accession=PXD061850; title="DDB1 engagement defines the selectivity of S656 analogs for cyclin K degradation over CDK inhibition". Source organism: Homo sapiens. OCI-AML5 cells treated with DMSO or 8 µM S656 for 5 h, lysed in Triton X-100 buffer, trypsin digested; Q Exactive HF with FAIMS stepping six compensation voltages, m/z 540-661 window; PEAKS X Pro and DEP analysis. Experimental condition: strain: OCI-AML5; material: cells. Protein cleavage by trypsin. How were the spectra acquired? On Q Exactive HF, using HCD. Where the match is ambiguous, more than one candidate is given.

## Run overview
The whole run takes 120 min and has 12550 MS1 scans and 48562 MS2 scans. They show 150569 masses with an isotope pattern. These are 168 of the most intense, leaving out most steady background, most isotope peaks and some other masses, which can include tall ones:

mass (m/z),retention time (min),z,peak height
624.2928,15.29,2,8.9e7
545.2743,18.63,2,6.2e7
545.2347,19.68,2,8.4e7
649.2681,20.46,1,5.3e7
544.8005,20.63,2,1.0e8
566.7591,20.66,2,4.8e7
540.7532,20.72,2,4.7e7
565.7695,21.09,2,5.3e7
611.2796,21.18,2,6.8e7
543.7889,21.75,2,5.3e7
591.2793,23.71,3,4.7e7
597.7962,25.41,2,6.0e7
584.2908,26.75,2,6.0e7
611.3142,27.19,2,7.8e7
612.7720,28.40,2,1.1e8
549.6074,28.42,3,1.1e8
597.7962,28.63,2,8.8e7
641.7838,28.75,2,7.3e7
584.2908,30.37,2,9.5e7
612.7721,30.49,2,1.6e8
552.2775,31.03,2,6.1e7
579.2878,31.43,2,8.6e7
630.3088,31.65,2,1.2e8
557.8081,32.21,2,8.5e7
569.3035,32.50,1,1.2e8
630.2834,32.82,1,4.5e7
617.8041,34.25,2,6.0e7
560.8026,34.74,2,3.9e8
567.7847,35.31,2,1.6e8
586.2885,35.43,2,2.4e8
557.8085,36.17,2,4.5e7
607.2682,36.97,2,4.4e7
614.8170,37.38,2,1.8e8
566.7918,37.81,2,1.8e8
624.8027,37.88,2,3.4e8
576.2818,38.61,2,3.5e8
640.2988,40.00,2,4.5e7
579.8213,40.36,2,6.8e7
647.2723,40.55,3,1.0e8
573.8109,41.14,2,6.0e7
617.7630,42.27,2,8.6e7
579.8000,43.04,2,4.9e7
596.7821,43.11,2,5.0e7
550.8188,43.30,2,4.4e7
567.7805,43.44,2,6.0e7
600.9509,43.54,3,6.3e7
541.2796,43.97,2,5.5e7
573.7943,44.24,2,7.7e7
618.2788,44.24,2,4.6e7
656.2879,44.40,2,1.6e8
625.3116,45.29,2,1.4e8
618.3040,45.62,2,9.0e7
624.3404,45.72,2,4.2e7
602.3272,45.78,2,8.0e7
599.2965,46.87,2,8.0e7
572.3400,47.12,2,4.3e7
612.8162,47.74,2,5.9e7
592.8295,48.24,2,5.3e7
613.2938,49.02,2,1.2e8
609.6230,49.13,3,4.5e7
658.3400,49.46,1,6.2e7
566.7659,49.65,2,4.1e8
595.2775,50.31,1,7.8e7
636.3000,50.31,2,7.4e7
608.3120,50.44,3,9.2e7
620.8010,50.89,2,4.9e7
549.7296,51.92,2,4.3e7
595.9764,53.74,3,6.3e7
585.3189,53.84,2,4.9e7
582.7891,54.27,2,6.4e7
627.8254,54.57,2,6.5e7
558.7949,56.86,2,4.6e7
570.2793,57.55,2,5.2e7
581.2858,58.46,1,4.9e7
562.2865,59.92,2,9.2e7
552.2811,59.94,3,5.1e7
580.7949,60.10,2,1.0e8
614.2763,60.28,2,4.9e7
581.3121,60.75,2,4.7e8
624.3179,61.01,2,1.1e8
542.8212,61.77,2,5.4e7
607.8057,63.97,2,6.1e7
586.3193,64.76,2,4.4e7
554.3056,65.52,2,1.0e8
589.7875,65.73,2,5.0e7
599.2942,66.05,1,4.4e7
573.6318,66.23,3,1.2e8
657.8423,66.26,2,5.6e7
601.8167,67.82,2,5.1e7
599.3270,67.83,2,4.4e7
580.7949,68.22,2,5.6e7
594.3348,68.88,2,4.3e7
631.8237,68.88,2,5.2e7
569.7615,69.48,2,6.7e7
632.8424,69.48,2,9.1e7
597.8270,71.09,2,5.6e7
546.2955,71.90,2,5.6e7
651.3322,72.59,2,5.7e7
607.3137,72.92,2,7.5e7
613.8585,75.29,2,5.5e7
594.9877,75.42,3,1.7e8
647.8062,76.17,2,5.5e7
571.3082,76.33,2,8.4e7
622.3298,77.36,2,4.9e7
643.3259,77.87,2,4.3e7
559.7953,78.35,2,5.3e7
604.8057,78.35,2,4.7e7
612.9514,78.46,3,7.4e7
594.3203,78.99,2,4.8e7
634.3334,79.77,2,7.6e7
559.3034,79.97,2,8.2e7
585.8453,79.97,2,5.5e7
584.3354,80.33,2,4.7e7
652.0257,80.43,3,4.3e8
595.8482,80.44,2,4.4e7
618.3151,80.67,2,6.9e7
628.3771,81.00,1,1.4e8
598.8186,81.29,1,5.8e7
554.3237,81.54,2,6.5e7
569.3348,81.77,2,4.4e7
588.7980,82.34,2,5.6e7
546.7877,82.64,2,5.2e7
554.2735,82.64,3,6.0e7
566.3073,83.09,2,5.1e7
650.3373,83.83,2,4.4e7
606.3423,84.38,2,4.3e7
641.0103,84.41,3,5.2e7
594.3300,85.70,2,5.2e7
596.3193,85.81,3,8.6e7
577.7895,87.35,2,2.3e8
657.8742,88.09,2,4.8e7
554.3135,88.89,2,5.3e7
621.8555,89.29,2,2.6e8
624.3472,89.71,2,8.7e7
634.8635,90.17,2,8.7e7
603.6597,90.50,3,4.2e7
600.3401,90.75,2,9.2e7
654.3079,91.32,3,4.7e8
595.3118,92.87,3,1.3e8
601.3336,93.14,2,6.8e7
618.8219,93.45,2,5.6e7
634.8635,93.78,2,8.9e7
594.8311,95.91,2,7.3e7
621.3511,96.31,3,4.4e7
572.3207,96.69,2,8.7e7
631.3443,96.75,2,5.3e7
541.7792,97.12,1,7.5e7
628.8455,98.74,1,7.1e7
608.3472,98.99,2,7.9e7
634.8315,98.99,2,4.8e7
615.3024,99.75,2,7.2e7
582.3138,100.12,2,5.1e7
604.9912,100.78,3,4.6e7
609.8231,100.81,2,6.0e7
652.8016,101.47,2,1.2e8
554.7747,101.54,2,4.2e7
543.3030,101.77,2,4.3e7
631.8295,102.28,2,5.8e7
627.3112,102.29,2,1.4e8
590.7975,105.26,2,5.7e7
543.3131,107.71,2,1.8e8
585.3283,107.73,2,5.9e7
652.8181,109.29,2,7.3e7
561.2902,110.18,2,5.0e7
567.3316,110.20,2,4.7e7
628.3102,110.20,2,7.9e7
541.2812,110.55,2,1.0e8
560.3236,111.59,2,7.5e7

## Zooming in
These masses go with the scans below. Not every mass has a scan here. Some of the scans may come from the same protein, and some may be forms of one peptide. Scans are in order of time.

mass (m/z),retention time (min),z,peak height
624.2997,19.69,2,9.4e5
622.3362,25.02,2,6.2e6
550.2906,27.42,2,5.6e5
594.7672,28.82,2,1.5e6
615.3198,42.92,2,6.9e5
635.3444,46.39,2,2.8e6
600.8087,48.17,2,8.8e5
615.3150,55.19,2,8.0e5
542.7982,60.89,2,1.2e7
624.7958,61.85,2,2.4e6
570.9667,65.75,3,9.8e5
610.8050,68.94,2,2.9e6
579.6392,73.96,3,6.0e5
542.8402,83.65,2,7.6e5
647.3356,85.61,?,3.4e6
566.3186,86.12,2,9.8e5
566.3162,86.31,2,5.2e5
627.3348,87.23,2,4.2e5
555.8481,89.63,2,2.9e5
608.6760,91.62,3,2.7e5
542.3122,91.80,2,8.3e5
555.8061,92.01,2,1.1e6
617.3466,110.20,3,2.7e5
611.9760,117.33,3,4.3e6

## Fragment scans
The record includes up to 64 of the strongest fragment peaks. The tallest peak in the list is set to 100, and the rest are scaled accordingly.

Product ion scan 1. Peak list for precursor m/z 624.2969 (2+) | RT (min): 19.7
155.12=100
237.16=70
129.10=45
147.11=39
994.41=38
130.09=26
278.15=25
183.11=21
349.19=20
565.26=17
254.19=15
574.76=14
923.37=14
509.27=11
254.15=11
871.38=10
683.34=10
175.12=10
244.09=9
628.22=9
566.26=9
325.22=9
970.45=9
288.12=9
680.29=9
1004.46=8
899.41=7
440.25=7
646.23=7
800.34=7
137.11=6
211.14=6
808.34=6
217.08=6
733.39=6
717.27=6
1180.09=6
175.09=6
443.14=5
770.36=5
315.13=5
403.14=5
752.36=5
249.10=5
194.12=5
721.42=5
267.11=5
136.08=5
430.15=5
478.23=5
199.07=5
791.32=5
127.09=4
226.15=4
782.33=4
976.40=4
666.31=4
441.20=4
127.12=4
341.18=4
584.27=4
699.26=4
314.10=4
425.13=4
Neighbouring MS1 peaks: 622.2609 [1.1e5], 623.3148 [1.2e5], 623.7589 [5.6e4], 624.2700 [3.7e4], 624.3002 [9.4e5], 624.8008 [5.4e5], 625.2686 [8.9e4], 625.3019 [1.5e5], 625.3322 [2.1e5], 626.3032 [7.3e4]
Peak labels: [(147.11, "y1"), (278.15, "y2"), (349.19, "y3"), (478.23, "y4"), (565.26, "y5"), (680.29, "y6"), (808.34, "y7"), (923.37, "y8"), (994.41, "y9"), (254.19, "b2"), (325.22, "b3"), (440.25, "b4"), (683.34, "b6"), (770.36, "b7"), (899.41, "b8"), (970.45, "b9"), (129.10, "y1-H2O"), (130.09, "y1-NH3"), (791.32, "y7-NH3"), (976.40, "y9-H2O"), (237.16, "b2-NH3"), (666.31, "b6-NH3"), (752.36, "b7-H2O"), (441.20, "b8-H2O²⁺"), (199.07, "internal SE-H2O"), (217.08, "internal SE"), (244.09, "internal DQ"), (288.12, "internal SEA"), (315.13, "internal ADQ"), (403.14, "internal DSEA"), (430.15, "internal ADQD")]
Best candidate: [Delta:H(2)C(2)]-VKADQDSEAMK - 85% / another sequence or form - 15%
Source protein: Talin-1 (TLN1, Q9Y490)

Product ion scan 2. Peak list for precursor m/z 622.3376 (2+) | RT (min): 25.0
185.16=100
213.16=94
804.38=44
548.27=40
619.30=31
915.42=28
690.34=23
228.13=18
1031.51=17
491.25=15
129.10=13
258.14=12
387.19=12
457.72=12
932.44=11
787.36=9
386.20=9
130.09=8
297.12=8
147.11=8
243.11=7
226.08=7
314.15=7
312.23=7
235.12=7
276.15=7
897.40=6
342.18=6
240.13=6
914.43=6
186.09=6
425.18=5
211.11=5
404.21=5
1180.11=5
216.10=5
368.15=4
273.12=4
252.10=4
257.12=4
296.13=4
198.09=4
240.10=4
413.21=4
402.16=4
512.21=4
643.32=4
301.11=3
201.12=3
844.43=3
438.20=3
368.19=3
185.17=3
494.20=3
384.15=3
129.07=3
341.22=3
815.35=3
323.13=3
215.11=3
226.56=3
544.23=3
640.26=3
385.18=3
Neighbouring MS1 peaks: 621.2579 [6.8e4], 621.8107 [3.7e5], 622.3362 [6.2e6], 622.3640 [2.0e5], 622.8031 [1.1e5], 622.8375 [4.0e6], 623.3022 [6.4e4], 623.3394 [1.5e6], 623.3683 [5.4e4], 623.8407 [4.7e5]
Peak labels: [(147.11, "y1"), (276.15, "y2"), (404.21, "y3"), (491.25, "y4"), (548.27, "y5"), (619.30, "y6"), (690.34, "y7"), (804.38, "y8"), (932.44, "y9"), (1031.51, "y10"), (213.16, "b2"), (312.23, "b3"), (129.10, "y1-H2O"), (130.09, "y1-NH3"), (258.14, "y2-H2O"), (386.20, "y3-H2O"), (387.19, "y3-NH3"), (787.36, "y8-NH3"), (914.43, "y9-H2O"), (915.42, "y9-NH3"), (457.72, "y9-H2O²⁺"), (185.16, "a2"), (129.07, "internal AG"), (186.09, "internal NA"), (198.09, "internal SQ-H2O"), (215.11, "internal QN-CO"), (216.10, "internal SQ"), (228.13, "internal VQ"), (243.11, "internal QN"), (257.12, "internal NAA"), (273.12, "internal GSQ"), (314.15, "internal QNA"), (341.22, "internal LVQ"), (342.18, "internal VQN"), (385.18, "internal QNAA"), (402.16, "internal GSQE"), (413.21, "internal VQNA")]
Best candidate: VLVQNAAGSQEK - 99%
Source protein: Talin-1 (TLN1, Q9Y490)

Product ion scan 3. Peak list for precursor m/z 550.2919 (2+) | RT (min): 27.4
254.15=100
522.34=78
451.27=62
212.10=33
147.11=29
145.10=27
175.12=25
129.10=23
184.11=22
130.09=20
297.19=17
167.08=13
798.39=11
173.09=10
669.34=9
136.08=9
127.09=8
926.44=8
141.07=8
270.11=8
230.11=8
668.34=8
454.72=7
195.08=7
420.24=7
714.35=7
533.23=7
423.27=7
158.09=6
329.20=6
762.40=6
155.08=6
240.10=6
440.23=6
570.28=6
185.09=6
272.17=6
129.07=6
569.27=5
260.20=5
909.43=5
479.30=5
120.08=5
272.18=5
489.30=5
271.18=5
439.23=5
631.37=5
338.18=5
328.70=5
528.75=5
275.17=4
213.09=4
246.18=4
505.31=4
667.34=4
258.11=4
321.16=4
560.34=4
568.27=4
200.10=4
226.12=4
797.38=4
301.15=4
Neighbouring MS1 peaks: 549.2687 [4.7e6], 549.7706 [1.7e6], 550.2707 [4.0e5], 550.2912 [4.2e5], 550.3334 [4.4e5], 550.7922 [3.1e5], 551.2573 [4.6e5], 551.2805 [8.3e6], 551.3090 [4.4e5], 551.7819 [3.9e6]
Peak labels: [(147.11, "y1"), (260.20, "y2"), (489.30, "y4"), (560.34, "y5"), (631.37, "y6"), (141.07, "b1"), (212.10, "b2"), (129.10, "y1-H2O"), (130.09, "y1-NH3"), (195.08, "b2-NH3"), (184.11, "a2")]
Best candidate: [Delta:H(2)C(2)]-NAEQAATQLK - 85% / another sequence or form - 15%
Source protein: Kinectin (KTN1, Q86UP2)

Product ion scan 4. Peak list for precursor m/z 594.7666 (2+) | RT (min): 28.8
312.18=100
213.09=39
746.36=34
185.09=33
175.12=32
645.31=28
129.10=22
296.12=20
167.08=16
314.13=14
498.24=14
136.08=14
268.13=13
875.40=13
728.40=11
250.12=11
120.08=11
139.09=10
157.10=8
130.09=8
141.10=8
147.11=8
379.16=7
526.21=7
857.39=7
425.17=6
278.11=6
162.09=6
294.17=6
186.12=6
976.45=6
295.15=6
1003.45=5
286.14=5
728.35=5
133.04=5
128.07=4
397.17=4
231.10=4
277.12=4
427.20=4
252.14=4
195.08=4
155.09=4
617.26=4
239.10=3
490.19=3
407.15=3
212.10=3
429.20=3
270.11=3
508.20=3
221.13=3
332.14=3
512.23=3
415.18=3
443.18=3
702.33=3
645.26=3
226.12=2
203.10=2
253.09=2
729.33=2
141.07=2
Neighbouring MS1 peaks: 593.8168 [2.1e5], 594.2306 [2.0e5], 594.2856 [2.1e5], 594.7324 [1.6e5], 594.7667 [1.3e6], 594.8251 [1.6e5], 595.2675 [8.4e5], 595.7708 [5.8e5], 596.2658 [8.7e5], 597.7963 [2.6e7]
Peak labels: [(175.12, "y1"), (312.18, "y2"), (427.20, "y3"), (498.24, "y4"), (645.31, "y5"), (746.36, "y6"), (875.40, "y7"), (976.45, "y8"), (213.09, "b2"), (314.13, "b3"), (443.18, "b4"), (294.17, "y2-H2O"), (295.15, "y2-NH3"), (728.35, "y6-H2O"), (729.33, "y6-NH3"), (857.39, "y7-H2O"), (429.20, "y7-H2O²⁺"), (195.08, "b2-H2O"), (296.12, "b3-H2O"), (425.17, "b4-H2O"), (526.21, "b5-H2O"), (128.07, "a1"), (185.09, "a2"), (286.14, "a3"), (415.18, "a4"), (203.10, "internal TE-CO"), (231.10, "internal TE"), (253.09, "internal DH"), (332.14, "internal TET"), (120.08, "imm F")]
Best candidate: [Delta:H(2)C(2)]-EGTETFADHR - 90%
Source protein: Talin-1 (TLN1, Q9Y490)

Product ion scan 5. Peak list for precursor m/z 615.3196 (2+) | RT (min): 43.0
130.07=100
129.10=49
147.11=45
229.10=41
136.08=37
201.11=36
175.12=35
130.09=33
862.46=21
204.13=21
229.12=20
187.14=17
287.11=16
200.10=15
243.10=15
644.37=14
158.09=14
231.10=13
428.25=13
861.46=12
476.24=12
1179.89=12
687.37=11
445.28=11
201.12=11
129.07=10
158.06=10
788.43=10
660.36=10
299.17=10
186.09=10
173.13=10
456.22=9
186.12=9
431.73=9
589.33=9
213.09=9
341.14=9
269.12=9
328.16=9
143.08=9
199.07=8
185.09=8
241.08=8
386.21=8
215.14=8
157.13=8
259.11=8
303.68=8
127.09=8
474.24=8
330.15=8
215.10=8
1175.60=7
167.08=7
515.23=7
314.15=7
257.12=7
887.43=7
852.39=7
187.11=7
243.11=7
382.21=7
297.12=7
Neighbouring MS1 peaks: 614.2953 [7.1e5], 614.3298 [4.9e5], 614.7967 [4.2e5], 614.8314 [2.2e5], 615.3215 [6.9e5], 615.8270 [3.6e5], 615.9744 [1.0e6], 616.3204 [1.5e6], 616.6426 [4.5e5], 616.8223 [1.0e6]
Peak labels: [(147.11, "y1"), (445.28, "y4"), (644.37, "y6"), (158.06, "b1"), (229.10, "b2"), (330.15, "b3"), (515.23, "b5"), (129.10, "y1-H2O"), (130.09, "y1-NH3"), (428.25, "y4-NH3"), (130.07, "a1"), (201.11, "a2"), (257.12, "internal NAA"), (299.17, "internal NAI"), (314.15, "internal AQN"), (328.16, "internal NAAA")]
Best candidate: [Delta:H(2)C(2)]-MATNAAAQNAIK - 90%
Source protein: Talin-1 (TLN1, Q9Y490)

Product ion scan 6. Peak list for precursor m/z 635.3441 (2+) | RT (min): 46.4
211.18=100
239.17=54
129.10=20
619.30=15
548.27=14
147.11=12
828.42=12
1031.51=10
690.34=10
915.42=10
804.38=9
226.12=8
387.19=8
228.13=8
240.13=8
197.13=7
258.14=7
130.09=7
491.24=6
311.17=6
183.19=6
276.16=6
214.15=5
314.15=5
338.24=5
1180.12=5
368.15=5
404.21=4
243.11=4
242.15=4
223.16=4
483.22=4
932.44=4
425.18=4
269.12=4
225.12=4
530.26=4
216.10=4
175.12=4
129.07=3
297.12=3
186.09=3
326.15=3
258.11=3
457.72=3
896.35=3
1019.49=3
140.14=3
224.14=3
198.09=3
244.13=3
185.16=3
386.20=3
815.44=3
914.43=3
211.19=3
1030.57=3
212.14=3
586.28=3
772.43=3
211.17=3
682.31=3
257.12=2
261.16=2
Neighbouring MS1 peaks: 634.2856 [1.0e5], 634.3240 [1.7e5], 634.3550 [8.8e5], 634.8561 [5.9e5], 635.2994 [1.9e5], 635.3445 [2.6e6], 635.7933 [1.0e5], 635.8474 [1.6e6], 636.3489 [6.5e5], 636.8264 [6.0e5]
Compared with scan 2, this peptide measures about 26.01 Da heavier. The peaks in common include scan 2's y3, y4, y5, y6, y7, y8, y9 and y10. Moved by the same mass: scan 2's b2 to 239.17, b3 to 338.24.
Peak labels: [(147.11, "y1"), (276.16, "y2"), (404.21, "y3"), (491.24, "y4"), (548.27, "y5"), (619.30, "y6"), (690.34, "y7"), (804.38, "y8"), (932.44, "y9"), (1031.51, "y10"), (239.17, "b2"), (338.24, "b3"), (129.10, "y1-H2O"), (130.09, "y1-NH3"), (258.14, "y2-H2O"), (386.20, "y3-H2O"), (387.19, "y3-NH3"), (530.26, "y5-H2O"), (914.43, "y9-H2O"), (915.42, "y9-NH3"), (457.72, "y9-H2O²⁺"), (211.18, "a2"), (129.07, "internal AG"), (186.09, "internal NA"), (198.09, "internal SQ-H2O"), (216.10, "internal SQ"), (228.13, "internal VQ"), (243.11, "internal QN"), (257.12, "internal NAA"), (258.11, "internal QE"), (314.15, "internal QNA")]
Best candidate: [Delta:H(2)C(2)]-VLVQNAAGSQEK - 85% / another sequence or form - 15%
Source protein: Talin-1 (TLN1, Q9Y490)

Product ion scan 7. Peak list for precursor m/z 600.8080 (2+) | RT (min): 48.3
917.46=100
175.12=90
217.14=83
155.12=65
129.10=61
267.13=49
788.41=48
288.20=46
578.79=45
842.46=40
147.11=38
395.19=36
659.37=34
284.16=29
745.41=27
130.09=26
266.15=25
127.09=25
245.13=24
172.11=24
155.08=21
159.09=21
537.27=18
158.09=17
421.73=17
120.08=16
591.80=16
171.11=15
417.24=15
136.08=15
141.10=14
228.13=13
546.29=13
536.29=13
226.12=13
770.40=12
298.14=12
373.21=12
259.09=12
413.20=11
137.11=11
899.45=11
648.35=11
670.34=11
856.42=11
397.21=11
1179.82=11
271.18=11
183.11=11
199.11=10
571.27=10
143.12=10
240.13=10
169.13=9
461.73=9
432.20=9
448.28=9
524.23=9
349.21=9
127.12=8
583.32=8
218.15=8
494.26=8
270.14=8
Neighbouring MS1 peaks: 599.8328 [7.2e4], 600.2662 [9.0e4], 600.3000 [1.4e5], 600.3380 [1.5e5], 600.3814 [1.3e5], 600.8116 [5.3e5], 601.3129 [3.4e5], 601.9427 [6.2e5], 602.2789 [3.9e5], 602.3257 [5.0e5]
Peak labels: [(175.12, "y1"), (288.20, "y2"), (417.24, "y3"), (546.29, "y4"), (659.37, "y5"), (788.41, "y6"), (917.46, "y7"), (284.16, "b2"), (413.20, "b3"), (158.09, "y1-NH3"), (271.18, "y2-NH3"), (770.40, "y6-H2O"), (899.45, "y7-H2O"), (266.15, "b2-H2O"), (267.13, "b2-NH3"), (395.19, "b3-H2O"), (524.23, "b4-H2O"), (591.80, "parent-H2O²⁺")]
Best candidate: [Delta:H(2)C(2)]-EKEELEEIR - 60% / another sequence or form - 40%
Source protein: RNA-binding protein 25 (RBM25, P49756), if the peptide is right

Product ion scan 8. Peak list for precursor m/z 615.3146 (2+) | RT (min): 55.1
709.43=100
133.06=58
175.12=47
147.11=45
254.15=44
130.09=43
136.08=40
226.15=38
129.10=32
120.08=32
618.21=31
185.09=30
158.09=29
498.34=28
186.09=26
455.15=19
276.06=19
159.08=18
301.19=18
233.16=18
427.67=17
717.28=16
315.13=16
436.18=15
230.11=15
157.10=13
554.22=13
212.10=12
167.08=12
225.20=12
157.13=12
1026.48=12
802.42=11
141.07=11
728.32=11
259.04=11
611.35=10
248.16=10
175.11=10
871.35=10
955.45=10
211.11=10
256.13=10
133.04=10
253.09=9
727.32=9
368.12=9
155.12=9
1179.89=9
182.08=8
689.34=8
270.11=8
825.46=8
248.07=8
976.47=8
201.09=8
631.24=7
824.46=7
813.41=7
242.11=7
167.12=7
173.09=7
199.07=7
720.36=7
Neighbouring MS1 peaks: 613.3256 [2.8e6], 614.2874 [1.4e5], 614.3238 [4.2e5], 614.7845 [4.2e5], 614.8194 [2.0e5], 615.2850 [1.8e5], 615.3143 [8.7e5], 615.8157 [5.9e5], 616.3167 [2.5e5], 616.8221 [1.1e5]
Peak labels: [(147.11, "y1"), (611.35, "y5"), (813.41, "y7"), (976.47, "y8"), (254.15, "b2"), (871.35, "b7"), (436.18, "b7²⁺"), (129.10, "y1-H2O"), (130.09, "y1-NH3"), (427.67, "b7-NH3²⁺"), (226.15, "a2"), (368.12, "internal DHD"), (455.15, "internal SDHD"), (136.08, "imm Y")]
Best candidate: [Delta:H(2)C(2)]-LNYSDHDVIK - 85% / another sequence or form - 15%
Source protein: AP-2 complex subunit mu (AP2M1, Q96CW1)

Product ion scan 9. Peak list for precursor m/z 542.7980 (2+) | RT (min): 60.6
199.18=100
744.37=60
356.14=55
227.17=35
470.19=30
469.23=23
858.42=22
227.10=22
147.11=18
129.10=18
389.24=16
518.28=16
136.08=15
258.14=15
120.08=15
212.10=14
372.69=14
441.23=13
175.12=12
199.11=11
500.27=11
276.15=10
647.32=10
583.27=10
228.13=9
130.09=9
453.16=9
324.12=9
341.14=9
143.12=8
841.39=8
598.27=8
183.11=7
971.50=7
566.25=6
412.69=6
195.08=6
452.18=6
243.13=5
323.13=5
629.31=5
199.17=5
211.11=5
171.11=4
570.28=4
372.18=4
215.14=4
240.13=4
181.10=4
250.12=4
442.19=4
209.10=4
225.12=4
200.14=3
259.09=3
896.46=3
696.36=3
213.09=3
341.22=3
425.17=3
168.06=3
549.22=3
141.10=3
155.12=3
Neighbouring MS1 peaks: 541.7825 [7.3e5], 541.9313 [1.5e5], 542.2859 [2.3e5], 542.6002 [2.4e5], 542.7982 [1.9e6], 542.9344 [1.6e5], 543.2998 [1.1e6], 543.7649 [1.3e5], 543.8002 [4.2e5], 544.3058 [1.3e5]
Peak labels: [(147.11, "y1"), (276.15, "y2"), (389.24, "y3"), (518.28, "y4"), (647.32, "y5"), (744.37, "y6"), (372.69, "y6²⁺"), (858.42, "y7"), (971.50, "y8"), (227.17, "b2"), (341.22, "b3"), (696.36, "b6"), (129.10, "y1-H2O"), (130.09, "y1-NH3"), (258.14, "y2-H2O"), (500.27, "y4-H2O"), (629.31, "y5-H2O"), (841.39, "y7-NH3"), (199.18, "a2"), (199.11, "internal PE-CO"), (200.14, "internal LN-CO"), (212.10, "internal NP"), (215.14, "internal EI-CO"), (225.12, "internal EI-H2O"), (227.10, "internal PE"), (228.13, "internal LN"), (243.13, "internal EI"), (259.09, "internal EE"), (323.13, "internal NPE-H2O"), (341.14, "internal NPE"), (356.14, "internal PEE"), (372.18, "internal EEI"), (469.23, "internal PEEI"), (470.19, "internal NPEE"), (598.27, "internal PEEIE")]
Best candidate: ILNPEEIEK - 99%
Source protein: Proteasome subunit alpha type-7 (PSMA7, O14818)

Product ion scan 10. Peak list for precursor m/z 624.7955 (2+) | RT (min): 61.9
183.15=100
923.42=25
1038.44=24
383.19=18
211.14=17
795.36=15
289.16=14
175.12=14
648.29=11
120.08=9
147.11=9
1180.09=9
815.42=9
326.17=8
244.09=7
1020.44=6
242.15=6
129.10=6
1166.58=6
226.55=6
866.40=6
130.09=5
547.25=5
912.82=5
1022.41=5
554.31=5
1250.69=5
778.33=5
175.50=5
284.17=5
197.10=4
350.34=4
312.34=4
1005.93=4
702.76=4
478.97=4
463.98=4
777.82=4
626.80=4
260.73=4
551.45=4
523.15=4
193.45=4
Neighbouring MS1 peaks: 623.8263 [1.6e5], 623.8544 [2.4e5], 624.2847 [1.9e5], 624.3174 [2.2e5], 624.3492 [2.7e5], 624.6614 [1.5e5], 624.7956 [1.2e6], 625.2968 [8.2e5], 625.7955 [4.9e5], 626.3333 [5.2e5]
Peak labels: [(175.12, "y1"), (289.16, "y2"), (547.25, "y4"), (648.29, "y5"), (795.36, "y6"), (866.40, "y7"), (923.42, "y8"), (1038.44, "y9"), (211.14, "b2"), (326.17, "b3"), (383.19, "b4"), (778.33, "y6-NH3"), (1020.44, "y9-H2O"), (183.15, "a2"), (244.09, "internal EN"), (120.08, "imm F")]
Best candidate: [Delta:H(2)C(2)]-ALDGAFTEENR - 80% / another sequence or form - 20%
Source protein: Talin-1 (TLN1, Q9Y490), if the peptide is right

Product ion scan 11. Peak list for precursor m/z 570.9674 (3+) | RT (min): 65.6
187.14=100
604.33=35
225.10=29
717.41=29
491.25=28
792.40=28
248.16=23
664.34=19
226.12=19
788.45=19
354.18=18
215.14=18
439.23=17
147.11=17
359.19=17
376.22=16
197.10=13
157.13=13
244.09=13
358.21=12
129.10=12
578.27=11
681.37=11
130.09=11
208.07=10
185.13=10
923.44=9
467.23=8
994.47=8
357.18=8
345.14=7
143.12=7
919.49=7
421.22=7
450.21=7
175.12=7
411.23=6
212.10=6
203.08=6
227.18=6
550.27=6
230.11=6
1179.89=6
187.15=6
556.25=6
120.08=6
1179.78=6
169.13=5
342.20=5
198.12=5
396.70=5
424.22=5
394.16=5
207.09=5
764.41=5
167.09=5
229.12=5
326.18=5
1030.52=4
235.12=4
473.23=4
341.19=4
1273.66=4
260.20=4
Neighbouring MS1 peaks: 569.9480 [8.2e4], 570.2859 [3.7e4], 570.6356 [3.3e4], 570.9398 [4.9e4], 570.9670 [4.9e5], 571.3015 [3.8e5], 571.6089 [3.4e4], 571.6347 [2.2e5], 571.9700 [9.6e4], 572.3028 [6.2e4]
Peak labels: [(147.11, "y1"), (248.16, "y2"), (376.22, "y3"), (491.25, "y4"), (604.33, "y5"), (717.41, "y6"), (788.45, "y7"), (919.49, "y8"), (215.14, "b2"), (439.23, "b4"), (664.34, "b6"), (792.40, "b7"), (396.70, "b7²⁺"), (923.44, "b8"), (994.47, "b9"), (129.10, "y1-H2O"), (130.09, "y1-NH3"), (358.21, "y3-H2O"), (359.19, "y3-NH3"), (473.23, "y4-H2O"), (1030.52, "y9-NH3"), (421.22, "b4-H2O"), (187.14, "a2"), (411.23, "a4"), (764.41, "a7"), (157.13, "internal AL-CO"), (185.13, "internal AL"), (197.10, "internal SH-CO"), (198.12, "internal PQ-CO"), (203.08, "internal MA"), (207.09, "internal SH-H2O"), (212.10, "internal QT-H2O"), (225.10, "internal SH"), (226.12, "internal PQ"), (227.18, "internal LL"), (229.12, "internal LD"), (230.11, "internal QT"), (235.12, "internal HP"), (244.09, "internal DQ"), (342.20, "internal LLD"), (345.14, "internal DQT"), (354.18, "internal PQQ"), (357.18, "internal LDQ"), (450.21, "internal SHPQ"), (556.25, "internal PQQMA")]
Best candidate: TLSHPQQMALLDQTK - 99%
Source protein: Talin-1 (TLN1, Q9Y490)

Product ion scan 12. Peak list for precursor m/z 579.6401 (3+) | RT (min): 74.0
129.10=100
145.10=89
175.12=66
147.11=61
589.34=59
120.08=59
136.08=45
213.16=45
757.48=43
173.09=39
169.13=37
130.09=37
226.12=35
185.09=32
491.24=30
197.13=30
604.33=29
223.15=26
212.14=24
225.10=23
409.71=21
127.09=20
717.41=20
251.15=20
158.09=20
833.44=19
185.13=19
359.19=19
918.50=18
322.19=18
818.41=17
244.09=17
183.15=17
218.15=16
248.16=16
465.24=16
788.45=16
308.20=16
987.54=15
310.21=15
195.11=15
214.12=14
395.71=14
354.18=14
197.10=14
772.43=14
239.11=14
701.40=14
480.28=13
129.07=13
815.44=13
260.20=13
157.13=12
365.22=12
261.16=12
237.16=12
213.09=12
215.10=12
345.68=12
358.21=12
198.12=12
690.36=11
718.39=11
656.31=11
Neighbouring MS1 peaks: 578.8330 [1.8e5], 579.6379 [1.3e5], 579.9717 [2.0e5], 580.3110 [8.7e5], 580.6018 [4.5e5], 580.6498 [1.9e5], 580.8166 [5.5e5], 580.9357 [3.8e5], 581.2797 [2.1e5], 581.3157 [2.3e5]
Against scan 11, this peptide measures about 26.02 Da heavier. Recurring here: scan 11's y1, y2, y4, y5, y6 and y7. Moved by the same mass, divided by the ion's charge: scan 11's b4 to 465.24, b6 to 690.36, b7 to 818.41, b7²⁺ to 409.71.
Peak labels: [(147.11, "y1"), (248.16, "y2"), (491.24, "y4"), (604.33, "y5"), (717.41, "y6"), (788.45, "y7"), (465.24, "b4"), (690.36, "b6"), (345.68, "b6²⁺"), (818.41, "b7"), (409.71, "b7²⁺"), (129.10, "y1-H2O"), (130.09, "y1-NH3"), (358.21, "y3-H2O"), (359.19, "y3-NH3"), (213.16, "a2"), (354.18, "internal PQQ")]
Best candidate: [Delta:H(2)C(2)]-TLSHPQQMALLDQTK - 85% / another sequence or form - 15%
Source protein: Talin-1 (TLN1, Q9Y490)

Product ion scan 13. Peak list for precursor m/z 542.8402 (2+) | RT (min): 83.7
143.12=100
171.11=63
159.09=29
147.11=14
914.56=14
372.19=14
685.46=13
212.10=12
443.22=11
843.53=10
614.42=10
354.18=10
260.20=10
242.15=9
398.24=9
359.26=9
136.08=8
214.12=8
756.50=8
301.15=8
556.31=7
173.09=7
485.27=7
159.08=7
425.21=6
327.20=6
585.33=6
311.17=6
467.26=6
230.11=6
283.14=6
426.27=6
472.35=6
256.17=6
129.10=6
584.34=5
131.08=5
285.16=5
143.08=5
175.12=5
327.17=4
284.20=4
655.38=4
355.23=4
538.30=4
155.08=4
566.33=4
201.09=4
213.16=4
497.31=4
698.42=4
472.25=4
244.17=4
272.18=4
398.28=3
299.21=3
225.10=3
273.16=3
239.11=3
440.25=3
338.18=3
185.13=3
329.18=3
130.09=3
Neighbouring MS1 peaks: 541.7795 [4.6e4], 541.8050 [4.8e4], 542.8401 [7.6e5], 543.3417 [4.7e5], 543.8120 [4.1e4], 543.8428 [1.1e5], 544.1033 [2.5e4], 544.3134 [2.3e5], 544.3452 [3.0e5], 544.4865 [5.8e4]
Peak labels: [(147.11, "y1"), (260.20, "y2"), (359.26, "y3"), (472.35, "y4"), (614.42, "y6"), (685.46, "y7"), (756.50, "y8"), (843.53, "y9"), (914.56, "y10"), (171.11, "b2"), (242.15, "b3"), (329.18, "b4"), (129.10, "y1-H2O"), (130.09, "y1-NH3"), (311.17, "b4-H2O"), (143.12, "a2"), (131.08, "internal AS-CO"), (143.08, "internal AA"), (159.08, "internal AS"), (185.13, "internal AL"), (212.10, "internal ASA-H2O"), (213.16, "internal LV"), (214.12, "internal AAA"), (230.11, "internal ASA"), (256.17, "internal AAL"), (284.20, "internal ALV"), (285.16, "internal AAAA"), (301.15, "internal ASAA"), (327.20, "internal AAAL"), (355.23, "internal AALV")]
Best candidate: AVASAAAALVLK - 99%
Source protein: Talin-1 (TLN1, Q9Y490)

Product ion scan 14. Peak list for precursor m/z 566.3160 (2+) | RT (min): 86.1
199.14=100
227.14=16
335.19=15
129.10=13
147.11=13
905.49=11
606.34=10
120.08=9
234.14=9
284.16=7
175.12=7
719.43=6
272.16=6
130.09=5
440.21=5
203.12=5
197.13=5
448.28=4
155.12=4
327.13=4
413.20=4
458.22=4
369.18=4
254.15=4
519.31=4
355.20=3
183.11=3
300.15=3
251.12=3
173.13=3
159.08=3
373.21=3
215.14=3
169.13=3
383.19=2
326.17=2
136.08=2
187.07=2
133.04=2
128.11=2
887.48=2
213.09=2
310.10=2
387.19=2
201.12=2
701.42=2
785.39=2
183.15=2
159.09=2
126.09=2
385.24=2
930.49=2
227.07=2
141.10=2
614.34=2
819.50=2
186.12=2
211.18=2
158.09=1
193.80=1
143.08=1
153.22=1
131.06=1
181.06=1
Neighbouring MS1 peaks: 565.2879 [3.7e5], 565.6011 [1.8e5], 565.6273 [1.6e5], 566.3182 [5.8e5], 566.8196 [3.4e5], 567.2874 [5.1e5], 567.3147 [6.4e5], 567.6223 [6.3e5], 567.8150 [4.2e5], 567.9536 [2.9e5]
Peak labels: [(147.11, "y1"), (234.14, "y2"), (335.19, "y3"), (448.28, "y4"), (519.31, "y5"), (606.34, "y6"), (719.43, "y7"), (905.49, "y9"), (227.14, "b2"), (284.16, "b3"), (413.20, "b4"), (129.10, "y1-H2O"), (130.09, "y1-NH3"), (701.42, "y7-H2O"), (887.48, "y9-H2O"), (199.14, "a2"), (159.08, "internal SA"), (173.13, "internal IS-CO"), (183.11, "internal IS-H2O"), (187.07, "internal GE"), (197.13, "internal LT-H2O"), (201.12, "internal IS"), (215.14, "internal LT"), (254.15, "internal ISA-H2O"), (272.16, "internal ISA"), (300.15, "internal LGE"), (373.21, "internal SALT"), (385.24, "internal ISAL"), (387.19, "internal GEIS")]
Best candidate: [Delta:H(2)C(2)]-SLGEISALTSK - 80% / another sequence or form - 20%
Source protein: Vinculin (VCL, P18206), if the peptide is right

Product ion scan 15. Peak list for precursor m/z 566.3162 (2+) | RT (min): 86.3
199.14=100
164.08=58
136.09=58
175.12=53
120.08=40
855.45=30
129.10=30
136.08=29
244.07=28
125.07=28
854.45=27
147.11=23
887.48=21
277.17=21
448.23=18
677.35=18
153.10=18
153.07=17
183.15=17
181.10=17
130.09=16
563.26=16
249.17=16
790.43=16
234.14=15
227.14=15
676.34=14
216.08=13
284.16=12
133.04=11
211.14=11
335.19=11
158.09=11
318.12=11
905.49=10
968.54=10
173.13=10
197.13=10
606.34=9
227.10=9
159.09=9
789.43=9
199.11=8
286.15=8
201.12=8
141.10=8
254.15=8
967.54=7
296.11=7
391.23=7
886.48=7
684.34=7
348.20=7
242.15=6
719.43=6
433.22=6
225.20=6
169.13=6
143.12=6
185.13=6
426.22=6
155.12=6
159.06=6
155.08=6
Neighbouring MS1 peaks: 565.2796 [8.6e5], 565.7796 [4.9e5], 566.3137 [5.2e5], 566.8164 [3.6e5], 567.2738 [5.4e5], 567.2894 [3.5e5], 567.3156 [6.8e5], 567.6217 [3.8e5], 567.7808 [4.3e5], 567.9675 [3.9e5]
Peak labels: [(147.11, "y1"), (234.14, "y2"), (335.19, "y3"), (606.34, "y6"), (719.43, "y7"), (905.49, "y9"), (227.14, "b2"), (284.16, "b3"), (129.10, "y1-H2O"), (130.09, "y1-NH3"), (887.48, "y9-H2O"), (199.14, "a2")]
Best candidate: [Delta:H(2)C(2)]-SLGEISALTSK - 80% / another sequence or form - 20%
Source protein: Vinculin (VCL, P18206), if the peptide is right

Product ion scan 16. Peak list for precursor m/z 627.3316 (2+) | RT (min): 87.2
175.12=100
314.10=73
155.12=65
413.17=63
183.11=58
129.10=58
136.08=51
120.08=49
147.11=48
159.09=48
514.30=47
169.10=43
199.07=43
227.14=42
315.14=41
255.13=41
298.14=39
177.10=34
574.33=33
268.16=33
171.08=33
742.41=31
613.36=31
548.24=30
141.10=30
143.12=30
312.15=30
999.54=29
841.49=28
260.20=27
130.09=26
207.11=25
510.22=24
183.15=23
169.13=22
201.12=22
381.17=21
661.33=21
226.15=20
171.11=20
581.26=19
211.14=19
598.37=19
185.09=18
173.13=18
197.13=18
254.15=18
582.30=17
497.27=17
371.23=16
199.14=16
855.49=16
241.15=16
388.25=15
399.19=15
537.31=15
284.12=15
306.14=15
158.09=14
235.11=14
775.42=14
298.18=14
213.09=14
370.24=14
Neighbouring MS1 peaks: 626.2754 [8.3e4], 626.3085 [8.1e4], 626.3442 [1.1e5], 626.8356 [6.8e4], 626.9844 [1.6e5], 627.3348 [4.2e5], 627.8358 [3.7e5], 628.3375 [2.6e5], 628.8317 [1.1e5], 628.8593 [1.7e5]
Peak labels: [(147.11, "y1"), (260.20, "y2"), (388.25, "y3"), (574.33, "y4"), (841.49, "y7"), (183.11, "b2"), (298.14, "b3"), (413.17, "b4"), (510.22, "b5"), (581.26, "b6"), (129.10, "y1-H2O"), (130.09, "y1-NH3"), (370.24, "y3-H2O"), (371.23, "y3-NH3"), (155.12, "a2"), (268.16, "internal PAV"), (284.12, "internal DPA"), (582.30, "internal PAVWQ"), (159.09, "imm W")]
Best candidate: [Delta:H(2)C(2)]-VGDDPAVWQLK - 90%
Source protein: Talin-1 (TLN1, Q9Y490)

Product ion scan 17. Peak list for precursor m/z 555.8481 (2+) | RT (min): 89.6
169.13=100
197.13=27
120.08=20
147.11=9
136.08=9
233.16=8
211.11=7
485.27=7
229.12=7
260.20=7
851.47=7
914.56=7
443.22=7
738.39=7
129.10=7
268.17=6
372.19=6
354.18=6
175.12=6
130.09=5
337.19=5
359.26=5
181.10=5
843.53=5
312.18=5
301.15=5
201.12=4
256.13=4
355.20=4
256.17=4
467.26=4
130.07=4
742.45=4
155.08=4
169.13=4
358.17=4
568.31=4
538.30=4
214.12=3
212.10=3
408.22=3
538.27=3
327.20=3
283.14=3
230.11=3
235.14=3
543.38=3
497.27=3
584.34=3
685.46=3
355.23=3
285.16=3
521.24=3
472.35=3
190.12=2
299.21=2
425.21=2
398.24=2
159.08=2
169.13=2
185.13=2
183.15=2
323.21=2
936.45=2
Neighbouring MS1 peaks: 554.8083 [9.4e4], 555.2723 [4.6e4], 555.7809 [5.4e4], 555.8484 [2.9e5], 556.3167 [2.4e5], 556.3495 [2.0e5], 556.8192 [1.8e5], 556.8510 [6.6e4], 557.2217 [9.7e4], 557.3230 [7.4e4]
Compared with scan 13, the neutral mass is about 26.02 Da heavier. Recurring here: that scan's y1, y2, y3, y4, y7, y9 and y10. Moved by the same mass: scan 13's b2 to 197.13, b3 to 268.17, b4 to 355.20.
Peak labels: [(147.11, "y1"), (260.20, "y2"), (359.26, "y3"), (472.35, "y4"), (543.38, "y5"), (685.46, "y7"), (843.53, "y9"), (914.56, "y10"), (197.13, "b2"), (268.17, "b3"), (355.20, "b4"), (497.27, "b6"), (568.31, "b7"), (129.10, "y1-H2O"), (130.09, "y1-NH3"), (337.19, "b4-H2O"), (408.22, "b5-H2O"), (169.13, "a2"), (327.20, "a4"), (159.08, "internal AS"), (185.13, "internal AL"), (212.10, "internal ASA-H2O"), (214.12, "internal AAA"), (230.11, "internal ASA"), (256.17, "internal AAL"), (285.16, "internal AAAA"), (301.15, "internal ASAA"), (355.23, "internal AALV")]
Best candidate: [Delta:H(2)C(2)]-AVASAAAALVLK - 90%
Source protein: Talin-1 (TLN1, Q9Y490)

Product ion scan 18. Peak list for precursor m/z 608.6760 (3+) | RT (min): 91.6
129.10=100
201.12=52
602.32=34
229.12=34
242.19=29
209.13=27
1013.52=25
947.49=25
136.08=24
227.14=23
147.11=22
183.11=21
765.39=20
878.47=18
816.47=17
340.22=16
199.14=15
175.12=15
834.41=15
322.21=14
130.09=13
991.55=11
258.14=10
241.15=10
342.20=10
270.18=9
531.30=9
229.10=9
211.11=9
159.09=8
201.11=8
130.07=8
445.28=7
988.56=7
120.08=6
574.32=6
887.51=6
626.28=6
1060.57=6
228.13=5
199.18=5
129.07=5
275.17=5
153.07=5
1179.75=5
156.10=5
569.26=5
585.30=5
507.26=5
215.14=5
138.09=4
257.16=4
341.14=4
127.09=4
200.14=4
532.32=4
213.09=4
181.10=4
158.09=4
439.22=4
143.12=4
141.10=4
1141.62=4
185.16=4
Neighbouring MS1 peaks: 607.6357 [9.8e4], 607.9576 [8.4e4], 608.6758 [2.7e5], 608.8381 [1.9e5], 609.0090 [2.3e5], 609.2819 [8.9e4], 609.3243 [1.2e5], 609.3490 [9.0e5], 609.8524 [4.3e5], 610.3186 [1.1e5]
Peak labels: [(147.11, "y1"), (275.17, "y2"), (138.09, "y2²⁺"), (445.28, "y4"), (574.32, "y5"), (1013.52, "y9"), (507.26, "y9²⁺"), (1141.62, "y10"), (229.12, "b2"), (342.20, "b3"), (129.10, "y1-H2O"), (130.09, "y1-NH3"), (257.16, "y2-H2O"), (258.14, "y2-NH3"), (211.11, "b2-H2O"), (439.22, "b4-H2O"), (201.12, "a2"), (341.14, "internal PDQ"), (569.26, "internal PDQVE"), (626.28, "internal PDQVEG")]
Best candidate: EVIDLLKPDQVEGIQK - 99%
Source protein: Kinectin (KTN1, Q86UP2)

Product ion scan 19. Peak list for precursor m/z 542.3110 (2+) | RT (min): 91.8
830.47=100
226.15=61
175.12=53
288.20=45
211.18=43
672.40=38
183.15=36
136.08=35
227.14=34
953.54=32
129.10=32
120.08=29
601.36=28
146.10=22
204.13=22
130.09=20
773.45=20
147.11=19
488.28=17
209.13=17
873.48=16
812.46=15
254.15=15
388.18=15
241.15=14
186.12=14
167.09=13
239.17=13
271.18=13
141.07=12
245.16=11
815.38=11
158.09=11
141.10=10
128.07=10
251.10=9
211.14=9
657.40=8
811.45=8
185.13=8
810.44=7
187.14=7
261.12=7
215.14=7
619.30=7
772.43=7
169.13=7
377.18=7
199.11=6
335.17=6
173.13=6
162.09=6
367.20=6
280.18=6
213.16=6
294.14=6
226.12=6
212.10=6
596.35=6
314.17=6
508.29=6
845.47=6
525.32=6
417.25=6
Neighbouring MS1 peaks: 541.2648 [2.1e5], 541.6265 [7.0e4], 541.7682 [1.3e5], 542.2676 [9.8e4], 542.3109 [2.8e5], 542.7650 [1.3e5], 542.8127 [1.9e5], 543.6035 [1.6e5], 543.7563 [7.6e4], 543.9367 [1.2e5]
Peak labels: [(175.12, "y1"), (288.20, "y2"), (417.25, "y3"), (488.28, "y4"), (601.36, "y5"), (672.40, "y6"), (773.45, "y7"), (830.47, "y8"), (141.07, "b1"), (254.15, "b2"), (158.09, "y1-NH3"), (271.18, "y2-NH3"), (812.46, "y8-H2O"), (294.14, "b3-NH3"), (226.15, "a2"), (185.13, "internal AL"), (314.17, "internal LAE")]
Best candidate: [Delta:H(2)C(2)]-NLGTALAELR - 85% / another sequence or form - 15%
Source protein: Talin-1 (TLN1, Q9Y490)

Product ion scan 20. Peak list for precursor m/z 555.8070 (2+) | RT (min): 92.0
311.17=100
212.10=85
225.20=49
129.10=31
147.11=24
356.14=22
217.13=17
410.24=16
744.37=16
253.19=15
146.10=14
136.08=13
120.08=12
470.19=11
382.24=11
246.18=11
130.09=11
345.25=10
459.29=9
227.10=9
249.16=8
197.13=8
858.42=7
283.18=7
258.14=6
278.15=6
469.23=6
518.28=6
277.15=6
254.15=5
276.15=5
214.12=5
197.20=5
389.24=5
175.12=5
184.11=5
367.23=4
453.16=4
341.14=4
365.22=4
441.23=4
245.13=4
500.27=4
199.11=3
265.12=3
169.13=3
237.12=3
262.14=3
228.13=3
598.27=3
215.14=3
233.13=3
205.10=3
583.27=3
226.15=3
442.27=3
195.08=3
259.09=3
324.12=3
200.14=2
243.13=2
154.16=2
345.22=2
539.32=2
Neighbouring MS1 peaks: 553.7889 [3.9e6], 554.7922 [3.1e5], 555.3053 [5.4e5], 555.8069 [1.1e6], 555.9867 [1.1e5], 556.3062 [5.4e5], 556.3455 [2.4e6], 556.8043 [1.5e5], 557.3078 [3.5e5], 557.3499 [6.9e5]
Against scan 9, the neutral mass is about 26.02 Da heavier. Recurring here: that scan's y1, y2, y3, y4, y6 and y7. Shifted by that mass: scan 9's b2 to 253.19, b3 to 367.23.
Peak labels: [(147.11, "y1"), (276.15, "y2"), (389.24, "y3"), (518.28, "y4"), (744.37, "y6"), (858.42, "y7"), (253.19, "b2"), (367.23, "b3"), (129.10, "y1-H2O"), (130.09, "y1-NH3"), (258.14, "y2-H2O"), (500.27, "y4-H2O"), (225.20, "a2"), (341.14, "internal NPE"), (356.14, "internal PEE"), (469.23, "internal PEEI"), (470.19, "internal NPEE"), (598.27, "internal PEEIE")]
Best candidate: [Delta:H(2)C(2)]-ILNPEEIEK - 90%
Source protein: Proteasome subunit alpha type-7 (PSMA7, O14818)

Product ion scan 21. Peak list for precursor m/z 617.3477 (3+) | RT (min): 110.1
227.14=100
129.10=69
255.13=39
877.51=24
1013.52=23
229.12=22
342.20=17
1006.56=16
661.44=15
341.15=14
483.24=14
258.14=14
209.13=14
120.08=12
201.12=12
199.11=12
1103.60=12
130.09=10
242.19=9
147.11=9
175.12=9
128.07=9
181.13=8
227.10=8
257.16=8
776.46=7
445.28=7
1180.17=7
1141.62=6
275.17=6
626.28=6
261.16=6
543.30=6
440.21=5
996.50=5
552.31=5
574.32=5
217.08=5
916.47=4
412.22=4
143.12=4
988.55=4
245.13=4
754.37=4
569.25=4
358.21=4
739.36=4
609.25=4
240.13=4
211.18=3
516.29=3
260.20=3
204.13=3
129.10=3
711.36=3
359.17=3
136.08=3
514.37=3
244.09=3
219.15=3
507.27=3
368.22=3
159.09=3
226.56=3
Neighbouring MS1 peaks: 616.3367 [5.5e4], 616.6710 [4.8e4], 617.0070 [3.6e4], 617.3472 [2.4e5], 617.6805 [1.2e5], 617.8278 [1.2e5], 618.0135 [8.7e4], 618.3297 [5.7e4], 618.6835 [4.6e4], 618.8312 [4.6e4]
Against scan 18, the neutral mass is about 26.02 Da heavier. Recurring here: that scan's y1, y2, y4, y5, y9, y9²⁺ and y10. Moved by the same mass: scan 18's b2 to 255.13, b3 to 368.22.
Peak labels: [(147.11, "y1"), (275.17, "y2"), (445.28, "y4"), (574.32, "y5"), (916.47, "y8"), (1013.52, "y9"), (507.27, "y9²⁺"), (1141.62, "y10"), (255.13, "b2"), (368.22, "b3"), (483.24, "b4"), (129.10, "y1-H2O"), (130.09, "y1-NH3"), (257.16, "y2-H2O"), (258.14, "y2-NH3"), (996.50, "y9-NH3"), (516.29, "b9-H2O²⁺"), (128.07, "a1"), (227.14, "a2"), (341.15, "internal PDQ"), (342.20, "internal IDL"), (440.21, "internal PDQV"), (569.25, "internal PDQVE"), (626.28, "internal PDQVEG")]
Best candidate: [Delta:H(2)C(2)]-EVIDLLKPDQVEGIQK - 90%
Source protein: Kinectin (KTN1, Q86UP2)

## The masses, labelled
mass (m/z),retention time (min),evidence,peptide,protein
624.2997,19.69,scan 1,[Delta:H(2)C(2)]-VKADQDSEAMK,TLN1
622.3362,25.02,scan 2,VLVQNAAGSQEK,TLN1
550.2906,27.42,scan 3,[Delta:H(2)C(2)]-NAEQAATQLK,KTN1
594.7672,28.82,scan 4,[Delta:H(2)C(2)]-EGTETFADHR,TLN1
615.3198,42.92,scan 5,[Delta:H(2)C(2)]-MATNAAAQNAIK,TLN1
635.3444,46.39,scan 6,[Delta:H(2)C(2)]-VLVQNAAGSQEK,TLN1
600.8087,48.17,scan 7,[Delta:H(2)C(2)]-EKEELEEIR (uncertain),"RBM25, if the peptide is right"
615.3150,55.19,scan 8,[Delta:H(2)C(2)]-LNYSDHDVIK,AP2M1
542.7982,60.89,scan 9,ILNPEEIEK,PSMA7
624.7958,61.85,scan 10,[Delta:H(2)C(2)]-ALDGAFTEENR (uncertain),"TLN1, if the peptide is right"
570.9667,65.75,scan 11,TLSHPQQMALLDQTK,TLN1
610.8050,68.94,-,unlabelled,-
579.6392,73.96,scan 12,[Delta:H(2)C(2)]-TLSHPQQMALLDQTK,TLN1
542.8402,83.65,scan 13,AVASAAAALVLK,TLN1
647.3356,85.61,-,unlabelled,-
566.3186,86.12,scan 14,[Delta:H(2)C(2)]-SLGEISALTSK (uncertain),"VCL, if the peptide is right"
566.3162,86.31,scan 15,[Delta:H(2)C(2)]-SLGEISALTSK (uncertain),"VCL, if the peptide is right"
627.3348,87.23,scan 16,[Delta:H(2)C(2)]-VGDDPAVWQLK,TLN1
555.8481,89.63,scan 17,[Delta:H(2)C(2)]-AVASAAAALVLK,TLN1
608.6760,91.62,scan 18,EVIDLLKPDQVEGIQK,KTN1
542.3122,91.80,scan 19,[Delta:H(2)C(2)]-NLGTALAELR,TLN1
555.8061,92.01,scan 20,[Delta:H(2)C(2)]-ILNPEEIEK,PSMA7
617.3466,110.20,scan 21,[Delta:H(2)C(2)]-EVIDLLKPDQVEGIQK,KTN1
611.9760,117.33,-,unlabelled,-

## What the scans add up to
- Scans 1, 2, 4, 5, 6, 11, 12, 13, 16, 17 and 19: 8 peptides of Talin-1 (TLN1, Q9Y490). These scans cover residues 674-685, 899-910, 1026-1035, 1752-1766, 2007-2016, 2032-2043, 2105-2115 and 2444-2454 of its 2541 residues. Scan 10 may belong here too.
- Scans 3, 18 and 21: 2 peptides of Kinectin (KTN1, Q86UP2). These scans cover residues 250-265 and 478-487 of its 1357 residues.